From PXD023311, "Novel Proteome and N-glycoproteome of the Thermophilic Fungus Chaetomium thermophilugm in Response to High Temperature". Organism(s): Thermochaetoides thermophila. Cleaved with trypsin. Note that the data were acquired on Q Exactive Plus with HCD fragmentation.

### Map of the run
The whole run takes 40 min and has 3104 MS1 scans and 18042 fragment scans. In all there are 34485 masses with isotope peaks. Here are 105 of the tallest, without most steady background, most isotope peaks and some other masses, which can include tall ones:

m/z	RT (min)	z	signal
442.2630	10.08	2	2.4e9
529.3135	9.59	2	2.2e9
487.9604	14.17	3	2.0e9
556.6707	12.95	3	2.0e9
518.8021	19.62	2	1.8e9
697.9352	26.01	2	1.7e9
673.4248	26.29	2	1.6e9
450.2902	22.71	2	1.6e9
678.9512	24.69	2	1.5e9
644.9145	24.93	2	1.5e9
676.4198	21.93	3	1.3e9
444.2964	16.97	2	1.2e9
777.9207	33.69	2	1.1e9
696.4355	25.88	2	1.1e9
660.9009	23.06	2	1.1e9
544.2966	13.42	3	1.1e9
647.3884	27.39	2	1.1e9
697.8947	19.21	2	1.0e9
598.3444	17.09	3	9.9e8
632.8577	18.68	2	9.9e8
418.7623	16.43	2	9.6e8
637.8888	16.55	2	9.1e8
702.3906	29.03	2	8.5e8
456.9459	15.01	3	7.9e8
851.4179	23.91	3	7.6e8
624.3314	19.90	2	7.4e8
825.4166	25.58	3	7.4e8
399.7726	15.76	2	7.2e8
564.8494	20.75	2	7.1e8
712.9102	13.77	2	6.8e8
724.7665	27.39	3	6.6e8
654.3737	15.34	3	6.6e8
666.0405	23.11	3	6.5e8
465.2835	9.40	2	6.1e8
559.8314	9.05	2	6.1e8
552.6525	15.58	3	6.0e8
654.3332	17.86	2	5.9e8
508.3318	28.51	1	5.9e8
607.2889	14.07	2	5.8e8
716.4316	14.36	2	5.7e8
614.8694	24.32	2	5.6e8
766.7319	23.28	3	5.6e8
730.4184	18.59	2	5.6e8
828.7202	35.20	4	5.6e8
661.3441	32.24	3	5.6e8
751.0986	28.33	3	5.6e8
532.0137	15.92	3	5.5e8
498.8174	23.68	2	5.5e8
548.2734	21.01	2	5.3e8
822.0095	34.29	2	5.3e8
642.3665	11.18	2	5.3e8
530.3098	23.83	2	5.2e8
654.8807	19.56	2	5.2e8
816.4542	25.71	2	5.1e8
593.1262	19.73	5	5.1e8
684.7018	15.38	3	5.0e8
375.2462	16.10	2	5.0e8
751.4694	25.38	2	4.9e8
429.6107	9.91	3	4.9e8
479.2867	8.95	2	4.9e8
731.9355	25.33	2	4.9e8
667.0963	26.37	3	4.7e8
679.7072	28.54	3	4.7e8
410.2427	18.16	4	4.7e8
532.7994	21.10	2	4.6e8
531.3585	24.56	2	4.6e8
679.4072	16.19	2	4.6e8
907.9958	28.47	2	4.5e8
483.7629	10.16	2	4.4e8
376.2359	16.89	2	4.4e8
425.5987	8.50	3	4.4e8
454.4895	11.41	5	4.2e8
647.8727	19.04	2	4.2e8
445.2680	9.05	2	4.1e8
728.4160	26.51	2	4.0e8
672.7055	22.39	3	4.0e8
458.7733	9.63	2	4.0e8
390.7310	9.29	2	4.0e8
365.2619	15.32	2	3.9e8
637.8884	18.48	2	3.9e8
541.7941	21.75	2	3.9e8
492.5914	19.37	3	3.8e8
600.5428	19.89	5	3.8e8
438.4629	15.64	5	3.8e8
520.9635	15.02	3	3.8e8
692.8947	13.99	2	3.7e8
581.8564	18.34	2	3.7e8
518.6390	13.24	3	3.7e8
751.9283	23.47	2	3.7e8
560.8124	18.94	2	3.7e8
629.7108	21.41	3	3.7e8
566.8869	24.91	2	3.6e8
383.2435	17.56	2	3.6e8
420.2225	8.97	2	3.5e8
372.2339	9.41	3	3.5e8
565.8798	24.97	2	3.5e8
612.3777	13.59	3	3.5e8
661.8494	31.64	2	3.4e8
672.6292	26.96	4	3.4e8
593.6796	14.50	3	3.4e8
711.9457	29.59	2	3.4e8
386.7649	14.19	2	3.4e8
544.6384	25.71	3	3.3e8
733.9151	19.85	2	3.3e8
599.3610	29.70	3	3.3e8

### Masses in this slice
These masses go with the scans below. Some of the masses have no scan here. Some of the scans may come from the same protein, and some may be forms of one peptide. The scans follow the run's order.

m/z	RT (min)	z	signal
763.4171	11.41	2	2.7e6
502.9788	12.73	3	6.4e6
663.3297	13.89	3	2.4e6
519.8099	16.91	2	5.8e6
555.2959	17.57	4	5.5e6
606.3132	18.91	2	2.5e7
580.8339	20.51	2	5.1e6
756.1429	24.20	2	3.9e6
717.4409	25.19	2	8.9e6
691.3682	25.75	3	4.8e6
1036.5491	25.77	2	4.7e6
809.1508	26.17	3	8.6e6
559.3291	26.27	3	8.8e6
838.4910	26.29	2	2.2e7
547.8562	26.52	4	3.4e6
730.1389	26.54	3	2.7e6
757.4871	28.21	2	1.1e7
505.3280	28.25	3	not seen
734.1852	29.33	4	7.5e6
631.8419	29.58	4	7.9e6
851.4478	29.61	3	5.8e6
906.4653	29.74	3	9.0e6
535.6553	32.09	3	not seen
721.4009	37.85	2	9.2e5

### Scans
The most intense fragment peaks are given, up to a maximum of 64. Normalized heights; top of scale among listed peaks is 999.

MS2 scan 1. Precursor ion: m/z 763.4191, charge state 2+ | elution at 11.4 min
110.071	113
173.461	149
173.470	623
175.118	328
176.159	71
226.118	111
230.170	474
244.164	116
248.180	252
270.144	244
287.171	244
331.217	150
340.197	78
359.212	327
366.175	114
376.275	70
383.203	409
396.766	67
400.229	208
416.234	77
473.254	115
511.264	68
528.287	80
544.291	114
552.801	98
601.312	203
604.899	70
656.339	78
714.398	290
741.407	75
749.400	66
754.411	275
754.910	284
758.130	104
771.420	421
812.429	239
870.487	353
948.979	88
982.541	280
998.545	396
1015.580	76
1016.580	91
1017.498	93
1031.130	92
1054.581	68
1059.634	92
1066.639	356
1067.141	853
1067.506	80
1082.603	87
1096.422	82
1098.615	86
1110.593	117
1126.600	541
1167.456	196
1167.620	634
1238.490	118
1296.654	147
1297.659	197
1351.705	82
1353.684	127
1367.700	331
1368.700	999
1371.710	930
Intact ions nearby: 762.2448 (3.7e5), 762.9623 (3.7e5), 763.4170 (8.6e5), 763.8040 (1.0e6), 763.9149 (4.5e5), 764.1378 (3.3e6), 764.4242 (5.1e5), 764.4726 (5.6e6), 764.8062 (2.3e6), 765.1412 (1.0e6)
Ranked matches:
1. [TMT6plex]-EGGAGIGVQQPQR, probability 99%
Source protein: Nudix hydrolase domain-containing protein (CTHT_0071040, G0SFJ3, Chaetomium thermophilum)
Peak assignments:
y1 175.118
internal QP 226.118
intact tag 230.170
a1 331.217
b1 359.212
y3-NH3 383.203
y3 400.229
b2 416.234
b3 473.254
y4-NH3 511.264
y4 528.287
b4 544.291
b5 601.312
y5 656.339
b6 714.398
prec-H2O^2+ 754.411
prec-H2O^2+ M+1 754.910
b7 771.420
y7 812.429
b8 870.487
y9 982.541
b9 998.545
y11 1110.593
b10 1126.600
y12 1167.620
b12 1351.705

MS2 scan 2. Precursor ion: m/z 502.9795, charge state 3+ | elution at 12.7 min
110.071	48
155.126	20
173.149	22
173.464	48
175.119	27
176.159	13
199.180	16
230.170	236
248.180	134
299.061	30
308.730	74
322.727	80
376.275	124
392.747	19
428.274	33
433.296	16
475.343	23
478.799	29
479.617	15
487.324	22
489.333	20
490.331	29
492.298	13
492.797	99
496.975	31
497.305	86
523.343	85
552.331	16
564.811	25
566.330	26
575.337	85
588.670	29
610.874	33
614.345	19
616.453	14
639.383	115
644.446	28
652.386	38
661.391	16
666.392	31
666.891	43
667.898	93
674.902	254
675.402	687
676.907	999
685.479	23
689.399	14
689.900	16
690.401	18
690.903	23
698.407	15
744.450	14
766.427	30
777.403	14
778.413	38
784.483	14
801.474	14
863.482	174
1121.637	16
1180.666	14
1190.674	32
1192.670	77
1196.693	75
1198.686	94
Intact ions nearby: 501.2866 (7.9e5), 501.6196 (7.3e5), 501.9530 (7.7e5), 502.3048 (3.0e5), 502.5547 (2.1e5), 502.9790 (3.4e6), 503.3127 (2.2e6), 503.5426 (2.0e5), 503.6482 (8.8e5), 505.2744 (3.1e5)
Ranked matches:
1. [TMT6plex]-GK[TMT6plex]PNEFK[TMT6plex], probability 99%
Source protein: PCI domain-containing protein (CTHT_0036760, G0S7L5, Chaetomium thermophilum)
Peak assignments:
intact tag 230.170
b2^2+ 322.727
y1 376.275
b4^2+ 428.274
b5^2+ 492.797
prec-H2O^3+ 496.975
prec-NH3^3+ 497.305
y2 523.343
b6^2+ 566.330
y6^2+ 610.874
a2 616.453
b2 644.446
y3 652.386
y4 766.427
y5 863.482

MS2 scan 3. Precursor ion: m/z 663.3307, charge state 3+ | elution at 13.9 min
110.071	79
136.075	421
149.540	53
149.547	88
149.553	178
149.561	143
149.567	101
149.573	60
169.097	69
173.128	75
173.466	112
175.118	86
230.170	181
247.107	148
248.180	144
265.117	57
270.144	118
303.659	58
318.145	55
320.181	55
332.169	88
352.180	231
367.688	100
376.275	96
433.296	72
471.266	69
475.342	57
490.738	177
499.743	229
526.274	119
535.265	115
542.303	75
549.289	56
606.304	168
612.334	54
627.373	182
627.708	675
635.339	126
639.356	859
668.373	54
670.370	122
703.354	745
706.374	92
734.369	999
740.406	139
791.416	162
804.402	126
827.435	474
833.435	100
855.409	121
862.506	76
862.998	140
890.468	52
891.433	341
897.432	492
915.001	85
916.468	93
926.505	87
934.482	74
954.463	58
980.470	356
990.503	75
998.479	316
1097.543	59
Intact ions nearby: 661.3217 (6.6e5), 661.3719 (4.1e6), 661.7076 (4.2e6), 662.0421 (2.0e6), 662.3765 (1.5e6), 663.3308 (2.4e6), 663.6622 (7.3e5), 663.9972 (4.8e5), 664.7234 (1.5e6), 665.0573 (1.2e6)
Ranked matches:
1. [TMT6plex]-TM[Oxidation]AGGAYTVSTPAAAAM[Oxidation]R, probability 99%
Source protein: 60S ribosomal protein L43-like protein (CTHT_0026110, G0S6B0, Chaetomium thermophilum)
Peak assignments:
Imm-Y 136.075
internal PA 169.097
y1 175.118
intact tag 230.170
internal YT-H2O 247.107
internal YT 265.117
internal TPA 270.144
y7-CH4SO^2+ 320.181
y7^2+ 352.180
y5-CH4SO 471.266
y5 535.265
y6-CH4SO 542.303
b3 549.289
y7-CH4SO 639.356
b6-CH4SO 670.370
y7 703.354
a6 706.374
b6 734.369
y8-CH4SO 740.406
y8 804.402
y9-CH4SO 827.435
b7-CH4SO 833.435
y9 891.433
b7 897.432
y10-CH4SO 926.505
b8-CH4SO 934.482
b8-H2O 980.470
y10 990.503
b8 998.479
b9 1097.543

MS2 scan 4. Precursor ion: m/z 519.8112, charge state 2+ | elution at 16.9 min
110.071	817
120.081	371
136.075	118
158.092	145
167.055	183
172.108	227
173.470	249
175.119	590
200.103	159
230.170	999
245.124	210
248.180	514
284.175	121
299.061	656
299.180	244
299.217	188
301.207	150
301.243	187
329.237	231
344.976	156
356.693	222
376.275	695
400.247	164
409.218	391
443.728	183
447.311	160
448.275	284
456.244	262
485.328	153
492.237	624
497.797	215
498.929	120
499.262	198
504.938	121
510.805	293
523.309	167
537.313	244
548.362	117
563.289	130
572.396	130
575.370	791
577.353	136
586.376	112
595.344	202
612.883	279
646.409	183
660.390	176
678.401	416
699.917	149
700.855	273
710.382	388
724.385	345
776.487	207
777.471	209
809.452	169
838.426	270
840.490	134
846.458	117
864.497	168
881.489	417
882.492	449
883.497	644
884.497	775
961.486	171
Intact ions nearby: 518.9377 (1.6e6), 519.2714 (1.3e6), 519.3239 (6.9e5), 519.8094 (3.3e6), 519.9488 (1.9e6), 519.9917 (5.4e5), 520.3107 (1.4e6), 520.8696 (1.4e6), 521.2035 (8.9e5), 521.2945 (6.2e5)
Ranked matches:
1. [TMT6plex]-VFTTVSR, probability 98%
Source protein: Integral membrane protein (CTHT_0053270, G0SDW8, Chaetomium thermophilum)
Peak assignments:
Imm-F 120.081
y1-NH3 158.092
y1 175.119
intact tag 230.170
y2-NH3 245.124
a1 301.243
b1 329.237
prec-H2O^2+ 510.805
b3 577.353
b4-H2O 660.390
b4 678.401
y6 710.382
b5 777.471
b6 864.497

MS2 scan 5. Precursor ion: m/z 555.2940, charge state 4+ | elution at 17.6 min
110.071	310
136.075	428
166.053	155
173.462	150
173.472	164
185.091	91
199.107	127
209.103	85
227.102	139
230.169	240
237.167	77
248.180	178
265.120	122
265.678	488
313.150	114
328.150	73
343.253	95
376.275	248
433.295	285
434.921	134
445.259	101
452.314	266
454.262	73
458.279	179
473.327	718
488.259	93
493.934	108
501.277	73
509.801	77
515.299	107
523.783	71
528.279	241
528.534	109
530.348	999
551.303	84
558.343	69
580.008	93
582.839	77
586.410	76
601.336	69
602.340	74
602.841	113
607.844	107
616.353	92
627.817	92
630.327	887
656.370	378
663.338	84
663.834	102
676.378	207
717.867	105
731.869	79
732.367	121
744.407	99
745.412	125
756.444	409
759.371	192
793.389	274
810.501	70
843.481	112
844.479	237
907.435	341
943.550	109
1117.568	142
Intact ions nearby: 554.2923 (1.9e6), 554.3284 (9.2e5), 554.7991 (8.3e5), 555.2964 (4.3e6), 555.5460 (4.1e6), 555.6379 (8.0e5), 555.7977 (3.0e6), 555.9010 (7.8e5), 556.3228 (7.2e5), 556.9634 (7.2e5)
Ranked matches:
1. [TMT6plex]-LN[Deamidated]GDYNPLHAHPEPGK[TMT6plex], probability 99%
Source protein: Uncharacterized protein (CTHT_0073170, G0SHS2, Chaetomium thermophilum)
Peak assignments:
Imm-H 110.071
Imm-Y 136.075
internal PE-CO 199.107
internal HA 209.103
internal PE 227.102
intact tag 230.169
y3^2+ 265.678
b1 343.253
y1 376.275
y2 433.295
b2 458.279
b3 515.299
y3 530.348
y8^2+ 551.303
y9^2+ 607.844
b9^2+ 627.817
b4 630.327
y10^2+ 656.370
b10^2+ 663.338
b10^2+ M+1 663.834
b11^2+ 731.869
b11^2+ M+1 732.367
y5 756.444
b5 793.389
b6 907.435
b8 1117.568

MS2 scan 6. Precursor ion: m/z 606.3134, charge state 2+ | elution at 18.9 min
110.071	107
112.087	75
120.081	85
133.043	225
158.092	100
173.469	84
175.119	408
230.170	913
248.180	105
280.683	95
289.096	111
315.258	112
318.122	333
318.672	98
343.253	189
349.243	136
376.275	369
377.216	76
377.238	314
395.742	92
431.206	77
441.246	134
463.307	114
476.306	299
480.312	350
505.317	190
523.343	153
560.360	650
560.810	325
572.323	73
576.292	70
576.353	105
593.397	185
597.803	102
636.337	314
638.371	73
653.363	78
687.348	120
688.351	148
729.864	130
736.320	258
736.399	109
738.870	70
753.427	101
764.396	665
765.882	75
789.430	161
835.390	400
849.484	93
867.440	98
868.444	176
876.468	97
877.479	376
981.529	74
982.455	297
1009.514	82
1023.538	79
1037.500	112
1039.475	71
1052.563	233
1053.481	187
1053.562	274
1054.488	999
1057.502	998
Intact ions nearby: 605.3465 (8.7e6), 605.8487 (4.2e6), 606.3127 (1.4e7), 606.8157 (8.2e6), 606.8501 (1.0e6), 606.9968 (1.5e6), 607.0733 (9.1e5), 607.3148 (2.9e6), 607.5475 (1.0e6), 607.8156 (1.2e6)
Ranked matches:
1. [TMT6plex]-FVC[Carbamidomethyl]QLC[Carbamidomethyl]R, probability 99%
Source protein: Gamma subunit-like protein (CTHT_0045210, G0S9B3, Chaetomium thermophilum)
Peak assignments:
Imm-R-NH3 112.087
Imm-F 120.081
Imm-C(cam) 133.043
y1-NH3 158.092
y1 175.119
intact tag 230.170
y2-NH3 318.122
a1 349.243
b1 377.238
y3-NH3 431.206
b2 476.306
y4 576.292
prec-NH3^2+ 597.803
b3 636.337
y5 736.320
a4 736.399
b4 764.396
y6 835.390
a5 849.484
b5 877.479
Looks chimeric with: [TMT6plex]-LHIC[Carbamidomethyl]QFGGDPSK[TMT6plex] (3+, m/z 606.33): y1 376.275, y2 463.307, b2 480.312, y3 560.360, b3 593.397, b4 753.427, y6 789.430

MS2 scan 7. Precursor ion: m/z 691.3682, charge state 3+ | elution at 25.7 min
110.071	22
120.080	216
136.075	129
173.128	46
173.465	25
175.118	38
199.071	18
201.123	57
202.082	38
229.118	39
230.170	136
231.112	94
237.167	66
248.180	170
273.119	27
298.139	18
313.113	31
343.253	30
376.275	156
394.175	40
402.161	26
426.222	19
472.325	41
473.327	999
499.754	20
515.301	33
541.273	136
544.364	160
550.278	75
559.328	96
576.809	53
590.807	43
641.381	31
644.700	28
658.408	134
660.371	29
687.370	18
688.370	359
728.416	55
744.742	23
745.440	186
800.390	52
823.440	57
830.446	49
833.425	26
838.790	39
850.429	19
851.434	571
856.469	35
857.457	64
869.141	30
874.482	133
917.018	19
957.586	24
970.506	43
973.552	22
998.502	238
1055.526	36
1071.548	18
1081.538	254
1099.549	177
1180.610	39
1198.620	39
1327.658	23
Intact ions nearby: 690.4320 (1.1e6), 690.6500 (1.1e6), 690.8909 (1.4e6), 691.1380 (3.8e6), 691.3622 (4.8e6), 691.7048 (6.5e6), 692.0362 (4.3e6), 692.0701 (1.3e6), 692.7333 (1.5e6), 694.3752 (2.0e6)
Ranked matches:
1. [TMT6plex]-LTDEYFTVESNAPK[TMT6plex], probability 99%
Source protein: 3-hydroxyisobutyryl-CoA hydrolase (CTHT_0061360, G0SFA5, Chaetomium thermophilum)
Peak assignments:
Imm-F 120.080
Imm-Y 136.075
internal TV-CO 173.128
internal TV 201.123
internal SN 202.082
internal VE 229.118
intact tag 230.170
y2^2+ 237.167
internal SNA 273.119
b1 343.253
y1 376.275
internal ESNA 402.161
y2 473.327
y3 544.364
b3 559.328
y4-NH3 641.381
y4 658.408
a4 660.371
b4 688.370
y5-NH3 728.416
y5 745.440
a5 823.440
b5-H2O 833.425
b5 851.434
y6-H2O 856.469
y6-NH3 857.457
y6 874.482
a6 970.506
y7 973.552
b6 998.502
a7 1071.548
b7-H2O 1081.538
b7 1099.549
b8-H2O 1180.610
b8 1198.620
b9 1327.658

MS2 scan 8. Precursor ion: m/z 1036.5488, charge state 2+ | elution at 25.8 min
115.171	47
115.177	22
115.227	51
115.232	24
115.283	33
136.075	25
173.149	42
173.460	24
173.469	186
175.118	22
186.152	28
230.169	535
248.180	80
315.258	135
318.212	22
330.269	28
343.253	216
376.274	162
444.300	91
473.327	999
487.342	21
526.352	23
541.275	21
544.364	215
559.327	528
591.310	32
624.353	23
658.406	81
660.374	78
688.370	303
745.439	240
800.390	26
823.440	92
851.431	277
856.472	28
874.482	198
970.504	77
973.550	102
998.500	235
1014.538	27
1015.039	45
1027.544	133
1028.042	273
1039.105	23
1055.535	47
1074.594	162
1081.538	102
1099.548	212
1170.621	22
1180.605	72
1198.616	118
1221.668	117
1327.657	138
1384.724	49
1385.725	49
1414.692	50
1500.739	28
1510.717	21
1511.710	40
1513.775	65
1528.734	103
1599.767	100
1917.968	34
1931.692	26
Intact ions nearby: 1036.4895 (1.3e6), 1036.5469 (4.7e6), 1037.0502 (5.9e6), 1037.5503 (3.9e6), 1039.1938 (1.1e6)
Same neutral mass as scan 7, at another charge and at about the same time. Shared peaks include scan 7's b9, y1, y2, y3, y4, y5, y6 and y7.
Ranked matches:
1. [TMT6plex]-LTDEYFTVESNAPK[TMT6plex], probability 99%
Source protein: 3-hydroxyisobutyryl-CoA hydrolase (CTHT_0061360, G0SFA5, Chaetomium thermophilum)
Peak assignments:
Imm-Y 136.075
intact tag 230.169
a1 315.258
b1 343.253
y1 376.274
b2 444.300
y2 473.327
y3-H2O 526.352
y3 544.364
b3 559.327
y4 658.406
a4 660.374
b4 688.370
y5 745.439
a5 823.440
b5 851.431
y6-H2O 856.472
y6 874.482
a6 970.504
y7 973.550
b6 998.500
prec-H2O^2+ 1027.544
prec-NH3^2+ 1028.042
y8 1074.594
b7-H2O 1081.538
b7 1099.548
a8 1170.621
b8-H2O 1180.605
b8 1198.616
y9 1221.668
b9 1327.657
y10 1384.724
y10 M+1 1385.725
b10 1414.692
a11 1500.739
b11-H2O 1510.717
b11-NH3 1511.710
y11 1513.775
b11 1528.734
b12 1599.767

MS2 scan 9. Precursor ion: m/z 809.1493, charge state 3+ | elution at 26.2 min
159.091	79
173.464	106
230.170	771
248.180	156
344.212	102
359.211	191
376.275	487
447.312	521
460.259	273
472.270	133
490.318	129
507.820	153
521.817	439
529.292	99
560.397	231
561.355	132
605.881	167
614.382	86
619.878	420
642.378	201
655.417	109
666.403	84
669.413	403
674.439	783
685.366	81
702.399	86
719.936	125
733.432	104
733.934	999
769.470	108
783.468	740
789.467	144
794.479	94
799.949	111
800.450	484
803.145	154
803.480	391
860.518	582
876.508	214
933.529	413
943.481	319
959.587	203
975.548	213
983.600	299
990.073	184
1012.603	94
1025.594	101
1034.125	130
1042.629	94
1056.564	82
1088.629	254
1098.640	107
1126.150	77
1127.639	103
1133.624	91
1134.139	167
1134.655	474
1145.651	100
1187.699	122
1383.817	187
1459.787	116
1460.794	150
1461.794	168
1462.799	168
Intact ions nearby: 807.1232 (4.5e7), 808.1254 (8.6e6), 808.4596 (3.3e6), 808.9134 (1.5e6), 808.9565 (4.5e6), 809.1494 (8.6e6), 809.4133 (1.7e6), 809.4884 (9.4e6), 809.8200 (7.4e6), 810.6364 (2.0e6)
Ranked matches:
1. [TMT6plex]-ETPQK[TMT6plex]PVVEVWNIAK[TMT6plex], probability 99%
Source protein: Protein MLP1 homolog (MLP1, G0SA56, Chaetomium thermophilum)
Peak assignments:
Imm-W 159.091
intact tag 230.170
b1 359.211
y1 376.275
y2 447.312
b2 460.259
b5^2+ 521.817
y3 560.397
b7^2+ 619.878
b8^2+ 669.413
y4 674.439
b4 685.366
b9^2+ 733.934
b10^2+ 783.468
prec-H2O^3+ 803.145
prec-NH3^3+ 803.480
y5 860.518
b11^2+ 876.508
b12^2+ 933.529
y6 959.587
y13^2+ 983.600
b13^2+ 990.073
b14^2+ 1025.594
y14^2+ 1034.125
b5 1042.629
y7 1088.629
y8 1187.699
y10 1383.817

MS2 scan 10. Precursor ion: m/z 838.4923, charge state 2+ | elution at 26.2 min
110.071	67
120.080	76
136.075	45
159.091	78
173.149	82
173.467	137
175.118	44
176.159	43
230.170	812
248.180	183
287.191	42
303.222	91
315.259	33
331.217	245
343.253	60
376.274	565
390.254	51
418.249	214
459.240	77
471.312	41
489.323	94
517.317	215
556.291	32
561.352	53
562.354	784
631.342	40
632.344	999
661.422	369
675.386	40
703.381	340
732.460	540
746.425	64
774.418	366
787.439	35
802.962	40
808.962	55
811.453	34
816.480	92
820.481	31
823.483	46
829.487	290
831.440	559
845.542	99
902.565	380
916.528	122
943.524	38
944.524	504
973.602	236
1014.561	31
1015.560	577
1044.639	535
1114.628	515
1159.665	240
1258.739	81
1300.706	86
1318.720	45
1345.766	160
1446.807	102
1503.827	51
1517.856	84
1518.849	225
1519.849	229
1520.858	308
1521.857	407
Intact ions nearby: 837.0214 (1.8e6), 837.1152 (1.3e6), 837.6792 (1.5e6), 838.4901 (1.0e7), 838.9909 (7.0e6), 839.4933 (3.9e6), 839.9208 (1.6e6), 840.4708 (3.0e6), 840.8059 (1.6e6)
Ranked matches:
1. [TMT6plex]-TSVDAAGIAVWK[TMT6plex], probability 99%
Source protein: 3-hydroxyisobutyryl-CoA hydrolase (CTHT_0061360, G0SFA5, Chaetomium thermophilum)
Peak assignments:
Imm-W 159.091
intact tag 230.170
a1 303.222
b1 331.217
y1 376.274
a2 390.254
b2 418.249
a3 489.323
b3 517.317
y2 562.354
b4 632.344
y3 661.422
a5 675.386
b5 703.381
y4 732.460
a6 746.425
b6 774.418
prec-H2O^2+ 829.487
b7 831.440
y5 845.542
y6 902.565
a8 916.528
b8 944.524
y7 973.602
b9 1015.560
y8 1044.639
b10 1114.628
y9 1159.665
y10 1258.739
b11 1300.706
y11 1345.766

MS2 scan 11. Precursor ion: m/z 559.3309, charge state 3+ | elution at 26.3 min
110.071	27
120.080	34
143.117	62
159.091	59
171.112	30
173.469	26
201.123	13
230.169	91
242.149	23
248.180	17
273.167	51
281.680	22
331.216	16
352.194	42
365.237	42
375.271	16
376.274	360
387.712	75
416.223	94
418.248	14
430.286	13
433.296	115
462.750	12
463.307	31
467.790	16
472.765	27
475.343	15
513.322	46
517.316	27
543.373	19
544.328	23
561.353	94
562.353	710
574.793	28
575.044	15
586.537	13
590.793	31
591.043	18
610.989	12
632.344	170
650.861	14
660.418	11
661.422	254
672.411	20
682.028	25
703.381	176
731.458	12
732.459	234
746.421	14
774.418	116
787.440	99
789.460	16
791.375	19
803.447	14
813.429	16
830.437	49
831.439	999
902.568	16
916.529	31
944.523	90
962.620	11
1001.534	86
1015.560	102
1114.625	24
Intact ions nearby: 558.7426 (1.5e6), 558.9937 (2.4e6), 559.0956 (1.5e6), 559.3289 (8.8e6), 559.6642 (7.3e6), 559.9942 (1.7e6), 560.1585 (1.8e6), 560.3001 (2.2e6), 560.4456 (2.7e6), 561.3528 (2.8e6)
The same neutral mass as scan 10, at another charge and at about the same time. The peaks in common include that scan's b8, b9, b10, y1, y2, y3, y4 and y6.
Ranked matches:
1. [TMT6plex]-TSVDAAGIAVWK[TMT6plex], probability 99%
Source protein: 3-hydroxyisobutyryl-CoA hydrolase (CTHT_0061360, G0SFA5, Chaetomium thermophilum)
Peak assignments:
internal GI-CO 143.117
Imm-W 159.091
internal GI 171.112
intact tag 230.169
internal AGI 242.149
y2-NH3^2+ 273.167
y2^2+ 281.680
b1 331.216
y1 376.274
b2 418.248
b3 517.316
y2 562.353
b4 632.344
y3 661.422
b5 703.381
y4 732.459
a6 746.421
b6 774.418
a7 803.447
b7-H2O 813.429
b7 831.439
y6 902.568
a8 916.529
b8 944.523
b9 1015.560
b10 1114.625

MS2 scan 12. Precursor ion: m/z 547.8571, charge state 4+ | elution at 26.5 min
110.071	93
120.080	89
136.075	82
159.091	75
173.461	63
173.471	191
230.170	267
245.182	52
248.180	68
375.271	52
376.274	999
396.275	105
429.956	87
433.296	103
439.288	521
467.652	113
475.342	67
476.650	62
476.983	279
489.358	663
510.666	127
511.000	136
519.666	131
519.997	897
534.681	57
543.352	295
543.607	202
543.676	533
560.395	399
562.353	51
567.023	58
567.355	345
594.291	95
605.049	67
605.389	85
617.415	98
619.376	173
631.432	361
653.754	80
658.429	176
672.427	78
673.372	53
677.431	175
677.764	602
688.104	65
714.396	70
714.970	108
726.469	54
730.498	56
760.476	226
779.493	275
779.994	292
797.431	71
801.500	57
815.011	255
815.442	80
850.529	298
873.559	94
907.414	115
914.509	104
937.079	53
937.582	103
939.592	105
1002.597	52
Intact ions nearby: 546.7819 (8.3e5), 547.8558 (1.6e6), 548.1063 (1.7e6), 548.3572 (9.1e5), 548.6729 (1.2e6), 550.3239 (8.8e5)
Ranked matches:
1. [TMT6plex]-K[TMT6plex]IK[TMT6plex]EEIEAALK[TMT6plex], probability 99%
Source protein: Protein MLP1 homolog (MLP1, G0SA56, Chaetomium thermophilum)
Peak assignments:
intact tag 230.170
y2^2+ 245.182
y1 376.274
b4^3+ 396.275
b5^3+ 439.288
b6^3+ 476.983
y2 489.358
b7^3+ 519.997
prec-H2O^4+ 543.352
prec-H2O^4+ M+1 543.607
b8^3+ 543.676
y3 560.395
b9^3+ 567.355
b10^3+ 605.049
b10^3+ M+1 605.389
y4 631.432
b5^2+ 658.429
b6^2+ 714.970
y5 760.476
b7^2+ 779.493
b7^2+ M+1 779.994
y10^2+ 801.500
b8^2+ 815.011
b9^2+ 850.529
y6 873.559
y7 1002.597

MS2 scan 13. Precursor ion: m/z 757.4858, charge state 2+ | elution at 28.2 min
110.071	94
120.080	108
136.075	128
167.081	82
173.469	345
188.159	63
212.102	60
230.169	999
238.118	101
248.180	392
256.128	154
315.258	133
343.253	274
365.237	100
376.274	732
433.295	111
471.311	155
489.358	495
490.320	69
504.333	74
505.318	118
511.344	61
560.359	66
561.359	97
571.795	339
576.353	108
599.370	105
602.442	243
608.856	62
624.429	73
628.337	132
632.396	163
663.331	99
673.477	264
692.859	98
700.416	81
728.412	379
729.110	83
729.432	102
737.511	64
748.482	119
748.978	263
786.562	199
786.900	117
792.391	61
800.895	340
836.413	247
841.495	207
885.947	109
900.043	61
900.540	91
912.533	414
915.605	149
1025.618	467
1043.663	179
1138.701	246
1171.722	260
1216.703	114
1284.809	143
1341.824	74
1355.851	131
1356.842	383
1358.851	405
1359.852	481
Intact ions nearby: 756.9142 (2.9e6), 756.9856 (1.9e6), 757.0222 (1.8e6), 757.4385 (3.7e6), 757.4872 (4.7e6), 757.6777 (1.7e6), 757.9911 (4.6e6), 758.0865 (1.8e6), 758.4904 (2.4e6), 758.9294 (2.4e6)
Ranked matches:
1. [TMT6plex]-LQQELAIIK[TMT6plex], probability 99%
Source protein: Protein MLP1 homolog (MLP1, G0SA56, Chaetomium thermophilum)
Peak assignments:
intact tag 230.169
a1 315.258
b1 343.253
y1 376.274
b2 471.311
y2 489.358
b3 599.370
y3 602.442
y4 673.477
a4 700.416
b4 728.412
prec-H2O^2+ 748.482
prec-NH3^2+ 748.978
y5 786.562
b5 841.495
b6 912.533
y6 915.605
b7 1025.618
y7 1043.663
b8 1138.701
y8 1171.722

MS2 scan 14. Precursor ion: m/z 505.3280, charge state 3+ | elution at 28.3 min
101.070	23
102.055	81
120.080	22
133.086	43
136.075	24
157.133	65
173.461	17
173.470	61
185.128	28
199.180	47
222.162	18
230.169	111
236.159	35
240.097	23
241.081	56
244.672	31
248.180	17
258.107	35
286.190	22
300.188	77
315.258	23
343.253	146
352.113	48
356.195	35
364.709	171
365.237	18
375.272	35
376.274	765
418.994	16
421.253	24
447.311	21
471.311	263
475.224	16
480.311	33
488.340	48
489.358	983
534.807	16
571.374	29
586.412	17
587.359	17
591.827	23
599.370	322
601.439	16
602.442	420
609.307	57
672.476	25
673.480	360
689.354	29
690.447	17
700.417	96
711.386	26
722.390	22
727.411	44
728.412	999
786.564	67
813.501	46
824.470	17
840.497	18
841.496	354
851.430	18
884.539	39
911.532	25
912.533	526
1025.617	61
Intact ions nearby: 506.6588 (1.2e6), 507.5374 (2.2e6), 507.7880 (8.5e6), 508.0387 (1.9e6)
Same neutral mass as scan 13, in a different charge state and at about the same time. The peaks in common include that scan's b5, b6, b7, y1, y2, y3, y4 and y5.
Ranked matches:
1. [TMT6plex]-LQQELAIIK[TMT6plex], probability 99%
Source protein: Protein MLP1 homolog (MLP1, G0SA56, Chaetomium thermophilum)
Peak assignments:
Imm-Q 101.070
Imm-E 102.055
internal LA-CO 157.133
internal LA 185.128
intact tag 230.169
internal QE-H2O 240.097
internal QE 258.107
a1 315.258
b1 343.253
y1 376.274
b2 471.311
y2 489.358
a3 571.374
b3 599.370
y3 602.442
y4 673.480
a4 700.417
b4-NH3 711.386
b4 728.412
y5 786.564
a5 813.501
b5-NH3 824.470
b5 841.496
a6 884.539
b6 912.533
b7 1025.617

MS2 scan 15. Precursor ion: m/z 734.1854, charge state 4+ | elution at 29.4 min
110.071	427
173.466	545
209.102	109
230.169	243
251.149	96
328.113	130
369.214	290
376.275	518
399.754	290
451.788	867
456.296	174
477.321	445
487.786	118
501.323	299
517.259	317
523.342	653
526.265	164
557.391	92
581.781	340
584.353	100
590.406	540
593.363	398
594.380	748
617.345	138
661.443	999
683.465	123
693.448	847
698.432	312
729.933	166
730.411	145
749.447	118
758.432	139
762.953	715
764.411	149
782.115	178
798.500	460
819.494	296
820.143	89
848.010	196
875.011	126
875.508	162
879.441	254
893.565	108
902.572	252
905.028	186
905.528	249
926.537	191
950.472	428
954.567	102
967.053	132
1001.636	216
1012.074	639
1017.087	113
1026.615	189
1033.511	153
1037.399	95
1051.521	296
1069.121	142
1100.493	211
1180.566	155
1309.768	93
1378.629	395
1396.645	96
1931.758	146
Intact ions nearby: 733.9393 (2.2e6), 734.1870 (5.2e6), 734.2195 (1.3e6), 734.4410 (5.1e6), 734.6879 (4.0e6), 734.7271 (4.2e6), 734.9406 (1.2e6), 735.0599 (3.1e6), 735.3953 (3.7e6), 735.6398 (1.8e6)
Ranked matches:
1. [TMT6plex]-SK[TMT6plex]IDVPSPLELGNVDIHALTK[TMT6plex], probability 99%
Source protein: ARID domain-containing protein (CTHT_0020070, G0S385, Chaetomium thermophilum)
Peak assignments:
Imm-H 110.071
internal HA 209.102
intact tag 230.169
internal IH 251.149
y1 376.275
y5^2+ 399.754
b4^2+ 451.788
y6^2+ 456.296
y2 477.321
b5^2+ 501.323
b7-H2O^2+ 584.353
y3 590.406
b7^2+ 593.363
y4 661.443
b9^2+ 698.432
prec-NH3^4+ 729.933
b17^3+ 758.432
b10^2+ 762.953
b18^3+ 782.115
y5 798.500
b11^2+ 819.494
b12^2+ 848.010
y14^2+ 875.011
y14^2+ M+1 875.508
b4 902.572
b13^2+ 905.028
b13^2+ M+1 905.528
b14^2+ 954.567
y16^2+ 967.053
b5 1001.636
b15^2+ 1012.074
y7 1026.615
Looks chimeric with: [TMT6plex]-QATSFDATEESIVAFK[TMT6plex] (3+, m/z 734.73): y2 523.342, y3 594.380, b4 617.345, y4 693.448, b5 764.411, b6 879.441, y6 893.565, b7 950.472, b8 1051.521, b9 1180.566, b11 1396.645

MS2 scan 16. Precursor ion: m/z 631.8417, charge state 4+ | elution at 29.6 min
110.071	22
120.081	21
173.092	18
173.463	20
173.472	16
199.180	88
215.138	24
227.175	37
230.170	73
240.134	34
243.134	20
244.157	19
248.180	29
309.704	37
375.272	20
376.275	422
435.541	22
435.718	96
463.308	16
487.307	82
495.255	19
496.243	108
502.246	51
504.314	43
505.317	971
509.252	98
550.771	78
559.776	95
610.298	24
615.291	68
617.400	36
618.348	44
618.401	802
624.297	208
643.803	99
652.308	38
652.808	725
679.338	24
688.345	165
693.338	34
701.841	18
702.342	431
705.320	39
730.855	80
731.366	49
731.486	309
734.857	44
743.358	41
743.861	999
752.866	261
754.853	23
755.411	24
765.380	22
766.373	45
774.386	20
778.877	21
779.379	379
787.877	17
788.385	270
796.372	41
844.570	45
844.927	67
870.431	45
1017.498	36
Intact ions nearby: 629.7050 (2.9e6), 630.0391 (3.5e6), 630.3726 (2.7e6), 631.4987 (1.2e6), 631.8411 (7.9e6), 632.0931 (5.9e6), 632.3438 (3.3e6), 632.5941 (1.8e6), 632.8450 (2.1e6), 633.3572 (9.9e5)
Ranked matches:
1. [TMT6plex]-FMASH[Carbamidomethyl]DFTEGVTALLIEK[TMT6plex], probability 20%
2. [TMT6plex]-FM[Carbamidomethyl]ASHDFTEGVTALLIEK[TMT6plex], probability 10%
Source protein: 3-hydroxyisobutyryl-CoA hydrolase (CTHT_0061360, G0SFA5, Chaetomium thermophilum), if the peptide is right
Peak assignments, taking the likeliest candidate:
Imm-H 110.071
Imm-F 120.081
intact tag 230.170
y2-H2O^2+ 244.157
y3^2+ 309.704
y1 376.275
y2-H2O 487.307
y2 505.317
y3 618.401
b10^2+ 705.320
y4 731.486
b11^2+ 754.853
b12-H2O^2+ 796.372
y5 844.570

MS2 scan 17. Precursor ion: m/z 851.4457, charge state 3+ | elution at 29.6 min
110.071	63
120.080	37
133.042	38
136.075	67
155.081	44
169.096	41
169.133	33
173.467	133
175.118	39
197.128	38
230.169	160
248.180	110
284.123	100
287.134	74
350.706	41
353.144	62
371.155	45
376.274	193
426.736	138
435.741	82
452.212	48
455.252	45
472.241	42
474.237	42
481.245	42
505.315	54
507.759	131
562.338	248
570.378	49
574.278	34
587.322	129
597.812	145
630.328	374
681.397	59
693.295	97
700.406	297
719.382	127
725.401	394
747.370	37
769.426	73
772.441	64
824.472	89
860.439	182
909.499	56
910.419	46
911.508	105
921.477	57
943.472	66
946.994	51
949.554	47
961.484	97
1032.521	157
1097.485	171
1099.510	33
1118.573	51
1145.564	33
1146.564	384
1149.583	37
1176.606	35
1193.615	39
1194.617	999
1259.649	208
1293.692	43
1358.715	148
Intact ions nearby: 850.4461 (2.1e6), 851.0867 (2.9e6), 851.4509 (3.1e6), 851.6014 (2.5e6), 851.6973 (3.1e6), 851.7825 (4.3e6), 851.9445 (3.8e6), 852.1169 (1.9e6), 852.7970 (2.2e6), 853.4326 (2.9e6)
Ranked matches:
1. [TMT6plex]-EDLLC[Carbamidomethyl]TANLVPGESVYGEK[TMT6plex], probability 99%
Source protein: rRNA 2'-O-methyltransferase fibrillarin (CTHT_0067980, G0SGY2, Chaetomium thermophilum)
Peak assignments:
Imm-C(cam) 133.042
Imm-Y 136.075
internal PG 155.081
internal VP-CO 169.133
internal VP 197.128
intact tag 230.169
internal PGE 284.123
internal TAN 287.134
internal PGES 371.155
y1 376.274
b2 474.237
y2 505.315
y3 562.338
b3 587.322
y9^2+ 597.812
b4 700.406
y4 725.401
y5 824.472
b5 860.439
y6 911.508
b6-H2O 943.472
b6 961.484
b7 1032.521
a8 1118.573
b8 1146.564
y9-H2O 1176.606
y9 1194.617
b9 1259.649
y10 1293.692
b10 1358.715

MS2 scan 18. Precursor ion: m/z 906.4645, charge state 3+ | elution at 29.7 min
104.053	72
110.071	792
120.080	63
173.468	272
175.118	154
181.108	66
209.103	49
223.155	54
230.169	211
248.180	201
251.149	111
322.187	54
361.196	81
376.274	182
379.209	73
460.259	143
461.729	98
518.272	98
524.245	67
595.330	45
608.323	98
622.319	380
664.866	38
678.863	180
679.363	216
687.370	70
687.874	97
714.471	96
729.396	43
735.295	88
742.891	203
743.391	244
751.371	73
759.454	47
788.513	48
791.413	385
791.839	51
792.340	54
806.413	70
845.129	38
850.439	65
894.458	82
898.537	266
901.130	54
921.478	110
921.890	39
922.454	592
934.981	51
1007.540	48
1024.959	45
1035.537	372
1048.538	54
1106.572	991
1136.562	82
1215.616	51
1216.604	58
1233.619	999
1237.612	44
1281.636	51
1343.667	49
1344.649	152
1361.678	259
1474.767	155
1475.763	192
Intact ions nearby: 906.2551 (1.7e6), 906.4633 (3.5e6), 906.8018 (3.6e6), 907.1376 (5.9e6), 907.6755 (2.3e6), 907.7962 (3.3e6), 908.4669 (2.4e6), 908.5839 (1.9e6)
Ranked matches:
1. [TMT6plex]-TEYPAMLAHLQPSQAVQVFSDR, probability 99%
Source protein: Putative suppressor of profilin protein (CTHT_0036620, G0S7K3, Chaetomium thermophilum)
Peak assignments:
Imm-M 104.053
Imm-H 110.071
Imm-F 120.080
y1 175.118
internal AH-CO 181.108
internal AH 209.103
internal HL-CO 223.155
intact tag 230.169
internal HL 251.149
internal LAH 322.187
internal HLQ 379.209
b2 460.259
y4 524.245
a3 595.330
b9^2+ 622.319
b10^2+ 678.863
b10^2+ M+1 679.363
b11^2+ 742.891
b11^2+ M+1 743.391
y6 751.371
b5 791.413
y14^2+ 806.413
y7 850.439
a6 894.458
y8 921.478
b6 922.454
a7 1007.540
b7 1035.537
b8 1106.572
y10 1136.562
y11-H2O 1215.616
y11-NH3 1216.604
y11 1233.619
y12-H2O 1343.667
y12-NH3 1344.649
y12 1361.678
y13 1474.767
y13 M+1 1475.763

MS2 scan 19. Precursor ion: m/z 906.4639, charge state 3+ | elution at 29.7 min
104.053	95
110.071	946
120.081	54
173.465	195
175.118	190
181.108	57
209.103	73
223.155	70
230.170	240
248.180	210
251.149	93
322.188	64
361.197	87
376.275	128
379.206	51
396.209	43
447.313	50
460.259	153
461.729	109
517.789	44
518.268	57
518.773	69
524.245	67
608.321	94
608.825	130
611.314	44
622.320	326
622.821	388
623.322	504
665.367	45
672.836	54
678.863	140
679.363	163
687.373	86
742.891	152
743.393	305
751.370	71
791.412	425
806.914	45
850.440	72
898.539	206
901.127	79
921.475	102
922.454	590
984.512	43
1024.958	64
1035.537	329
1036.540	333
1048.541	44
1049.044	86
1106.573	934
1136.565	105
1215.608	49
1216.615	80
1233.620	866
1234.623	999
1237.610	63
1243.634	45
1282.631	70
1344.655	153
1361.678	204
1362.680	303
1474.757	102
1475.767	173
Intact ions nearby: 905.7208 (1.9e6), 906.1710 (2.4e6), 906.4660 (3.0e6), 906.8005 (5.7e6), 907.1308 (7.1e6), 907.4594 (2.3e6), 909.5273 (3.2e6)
Same precursor as scan 18 and at about the same time. The peaks in common include scan 18's y4, y6, y7, y8, y10, y11, y12 and y13.
Ranked matches:
1. [TMT6plex]-TEYPAMLAHLQPSQAVQVFSDR, probability 98%
Source protein: Putative suppressor of profilin protein (CTHT_0036620, G0S7K3, Chaetomium thermophilum)
Peak assignments:
Imm-M 104.053
Imm-H 110.071
Imm-F 120.081
y1 175.118
internal AH-CO 181.108
internal AH 209.103
internal HL-CO 223.155
intact tag 230.170
internal HL 251.149
internal LAH 322.188
internal HLQ 379.206
b2 460.259
y4 524.245
internal PSQAVQ 611.314
b9^2+ 622.320
b9^2+ M+1 622.821
b3 623.322
y12-NH3^2+ 672.836
b10^2+ 678.863
b10^2+ M+1 679.363
b11^2+ 742.891
y6 751.370
b5 791.412
y7 850.440
y8 921.475
b6 922.454
b7 1035.537
b7 M+1 1036.540
b8 1106.573
y10 1136.565
y11-H2O 1215.608
y11 1233.620
y11 M+1 1234.623
b9 1243.634
y12-NH3 1344.655
y12 1361.678
y12 M+1 1362.680
y13 1474.757
y13 M+1 1475.767

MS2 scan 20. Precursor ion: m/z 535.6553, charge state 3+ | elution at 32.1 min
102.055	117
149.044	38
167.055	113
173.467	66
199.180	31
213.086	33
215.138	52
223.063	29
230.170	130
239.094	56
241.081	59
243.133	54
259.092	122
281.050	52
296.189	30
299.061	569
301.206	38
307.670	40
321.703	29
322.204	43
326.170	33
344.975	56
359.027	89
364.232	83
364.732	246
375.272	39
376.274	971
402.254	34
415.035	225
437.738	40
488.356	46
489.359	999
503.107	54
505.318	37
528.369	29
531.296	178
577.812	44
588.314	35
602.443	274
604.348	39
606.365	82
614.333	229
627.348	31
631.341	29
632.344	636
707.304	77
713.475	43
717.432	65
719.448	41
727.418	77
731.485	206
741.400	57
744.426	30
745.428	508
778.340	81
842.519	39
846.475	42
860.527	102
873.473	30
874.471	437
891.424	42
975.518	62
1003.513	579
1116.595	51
Ranked matches:
1. [TMT6plex]-ATETLEELLK[TMT6plex], probability 99%
Source protein: Protein MLP1 homolog (MLP1, G0SA56, Chaetomium thermophilum)
Peak assignments:
Imm-E 102.055
internal TL 215.138
intact tag 230.170
internal EE-H2O 241.081
internal LE 243.133
internal EE 259.092
b1 301.206
y1 376.274
b2 402.254
y2 489.359
b3 531.296
y3 602.443
a4 604.348
b4-H2O 614.333
b4 632.344
y4-H2O 713.475
a5 717.432
b5-H2O 727.418
y4 731.485
b5 745.428
y5-H2O 842.519
a6 846.475
y5 860.527
b6 874.471
a7 975.518
b7 1003.513
b8 1116.595

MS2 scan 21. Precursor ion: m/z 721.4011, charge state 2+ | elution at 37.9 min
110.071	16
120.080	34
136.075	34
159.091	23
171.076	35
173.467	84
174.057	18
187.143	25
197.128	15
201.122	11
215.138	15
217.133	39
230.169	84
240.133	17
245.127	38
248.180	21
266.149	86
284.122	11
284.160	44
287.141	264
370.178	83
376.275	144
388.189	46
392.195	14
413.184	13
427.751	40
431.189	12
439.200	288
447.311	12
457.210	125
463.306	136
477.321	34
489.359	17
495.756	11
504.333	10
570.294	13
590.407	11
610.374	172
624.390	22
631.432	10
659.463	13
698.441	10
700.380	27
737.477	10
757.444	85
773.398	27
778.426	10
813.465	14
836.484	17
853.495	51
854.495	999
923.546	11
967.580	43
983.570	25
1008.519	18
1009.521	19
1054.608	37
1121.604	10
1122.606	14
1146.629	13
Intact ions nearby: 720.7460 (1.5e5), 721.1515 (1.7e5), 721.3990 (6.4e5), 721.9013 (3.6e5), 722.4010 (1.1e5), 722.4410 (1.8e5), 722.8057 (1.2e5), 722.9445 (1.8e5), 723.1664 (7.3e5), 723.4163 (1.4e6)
Ranked matches:
1. [Acetyl]-MLTSLPFFSK[TMT6plex], probability 99%
Source protein: Short-chain alcohol dehydrogenase-like protein (CTHT_0050120, G0SBF8, Chaetomium thermophilum)
Peak assignments:
Imm-F 120.080
b1 174.057
internal LT-CO 187.143
internal LT-H2O 197.128
internal SL 201.122
internal LT 215.138
internal PF-CO 217.133
intact tag 230.169
internal PF 245.127
b2 287.141
b3-H2O 370.178
y1 376.275
b3 388.189
internal PFF 392.195
y5^2+ 427.751
b4-H2O 457.210
y2 463.306
b5-H2O 570.294
y3 610.374
y4 757.444
y5-H2O 836.484
y5 854.495
y6 967.580
y7 1054.608

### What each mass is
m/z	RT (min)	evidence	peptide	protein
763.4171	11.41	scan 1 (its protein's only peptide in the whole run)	[TMT6plex]-EGGAGIGVQQPQR	Nudix hydrolase domain-containing protein (G0SFJ3) (rests on one peptide)
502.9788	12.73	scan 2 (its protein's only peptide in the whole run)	[TMT6plex]-GK[TMT6plex]PNEFK[TMT6plex]	PCI domain-containing protein (G0S7L5) (rests on one peptide)
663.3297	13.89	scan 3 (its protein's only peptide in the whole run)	[TMT6plex]-TM[Oxidation]AGGAYTVSTPAAAAM[Oxidation]R	60S ribosomal protein L43-like protein (G0S6B0) (rests on one peptide)
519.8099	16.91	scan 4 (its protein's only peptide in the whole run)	[TMT6plex]-VFTTVSR	Integral membrane protein (G0SDW8) (rests on one peptide)
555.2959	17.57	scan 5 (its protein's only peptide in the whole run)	[TMT6plex]-LN[Deamidated]GDYNPLHAHPEPGK[TMT6plex]	Uncharacterized protein (G0SHS2) (rests on one peptide)
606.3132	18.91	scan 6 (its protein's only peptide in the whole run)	[TMT6plex]-FVC[Carbamidomethyl]QLC[Carbamidomethyl]R	Gamma subunit-like protein (G0S9B3) (rests on one peptide)
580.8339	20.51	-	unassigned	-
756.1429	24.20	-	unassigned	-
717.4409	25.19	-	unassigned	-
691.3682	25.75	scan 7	[TMT6plex]-LTDEYFTVESNAPK[TMT6plex]	3-hydroxyisobutyryl-CoA hydrolase (G0SFA5)
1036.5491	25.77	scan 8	[TMT6plex]-LTDEYFTVESNAPK[TMT6plex]	3-hydroxyisobutyryl-CoA hydrolase (G0SFA5)
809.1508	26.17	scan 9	[TMT6plex]-ETPQK[TMT6plex]PVVEVWNIAK[TMT6plex]	MLP1
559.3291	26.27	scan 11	[TMT6plex]-TSVDAAGIAVWK[TMT6plex]	3-hydroxyisobutyryl-CoA hydrolase (G0SFA5)
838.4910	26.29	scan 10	[TMT6plex]-TSVDAAGIAVWK[TMT6plex]	3-hydroxyisobutyryl-CoA hydrolase (G0SFA5)
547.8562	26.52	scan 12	[TMT6plex]-K[TMT6plex]IK[TMT6plex]EEIEAALK[TMT6plex]	MLP1
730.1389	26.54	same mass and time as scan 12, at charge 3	[TMT6plex]-K[TMT6plex]IK[TMT6plex]EEIEAALK[TMT6plex]	MLP1
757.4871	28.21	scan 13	[TMT6plex]-LQQELAIIK[TMT6plex]	MLP1
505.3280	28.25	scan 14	[TMT6plex]-LQQELAIIK[TMT6plex]	MLP1
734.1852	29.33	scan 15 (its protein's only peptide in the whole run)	[TMT6plex]-SK[TMT6plex]IDVPSPLELGNVDIHALTK[TMT6plex]	ARID domain-containing protein (G0S385) (rests on one peptide)
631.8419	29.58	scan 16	[TMT6plex]-FMASH[Carbamidomethyl]DFTEGVTALLIEK[TMT6plex] (only a guess)	3-hydroxyisobutyryl-CoA hydrolase (G0SFA5), if the peptide is right
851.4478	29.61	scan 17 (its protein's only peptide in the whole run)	[TMT6plex]-EDLLC[Carbamidomethyl]TANLVPGESVYGEK[TMT6plex]	rRNA 2'-O-methyltransferase fibrillarin (G0SGY2) (rests on one peptide)
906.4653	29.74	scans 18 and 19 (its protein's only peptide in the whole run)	[TMT6plex]-TEYPAMLAHLQPSQAVQVFSDR	Putative suppressor of profilin protein (G0S7K3) (rests on one peptide)
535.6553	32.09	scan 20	[TMT6plex]-ATETLEELLK[TMT6plex]	MLP1
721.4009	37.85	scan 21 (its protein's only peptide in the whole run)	[Acetyl]-MLTSLPFFSK[TMT6plex]	Short-chain alcohol dehydrogenase-like protein (G0SBF8) (rests on one peptide)

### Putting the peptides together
- Scans 7, 8, 10 and 11: 2 peptides of 3-hydroxyisobutyryl-CoA hydrolase (CTHT_0061360, G0SFA5, Chaetomium thermophilum). These scans cover residues 425-438 and 503-514 of its 515 residues. Scan 16 may belong here too.
- Scans 9, 12, 13, 14 and 20: 4 peptides of Protein MLP1 homolog (MLP1, G0SA56, Chaetomium thermophilum). These scans cover residues 404-413, 1664-1672, 1740-1750 and 1799-1813 of its 2085 residues.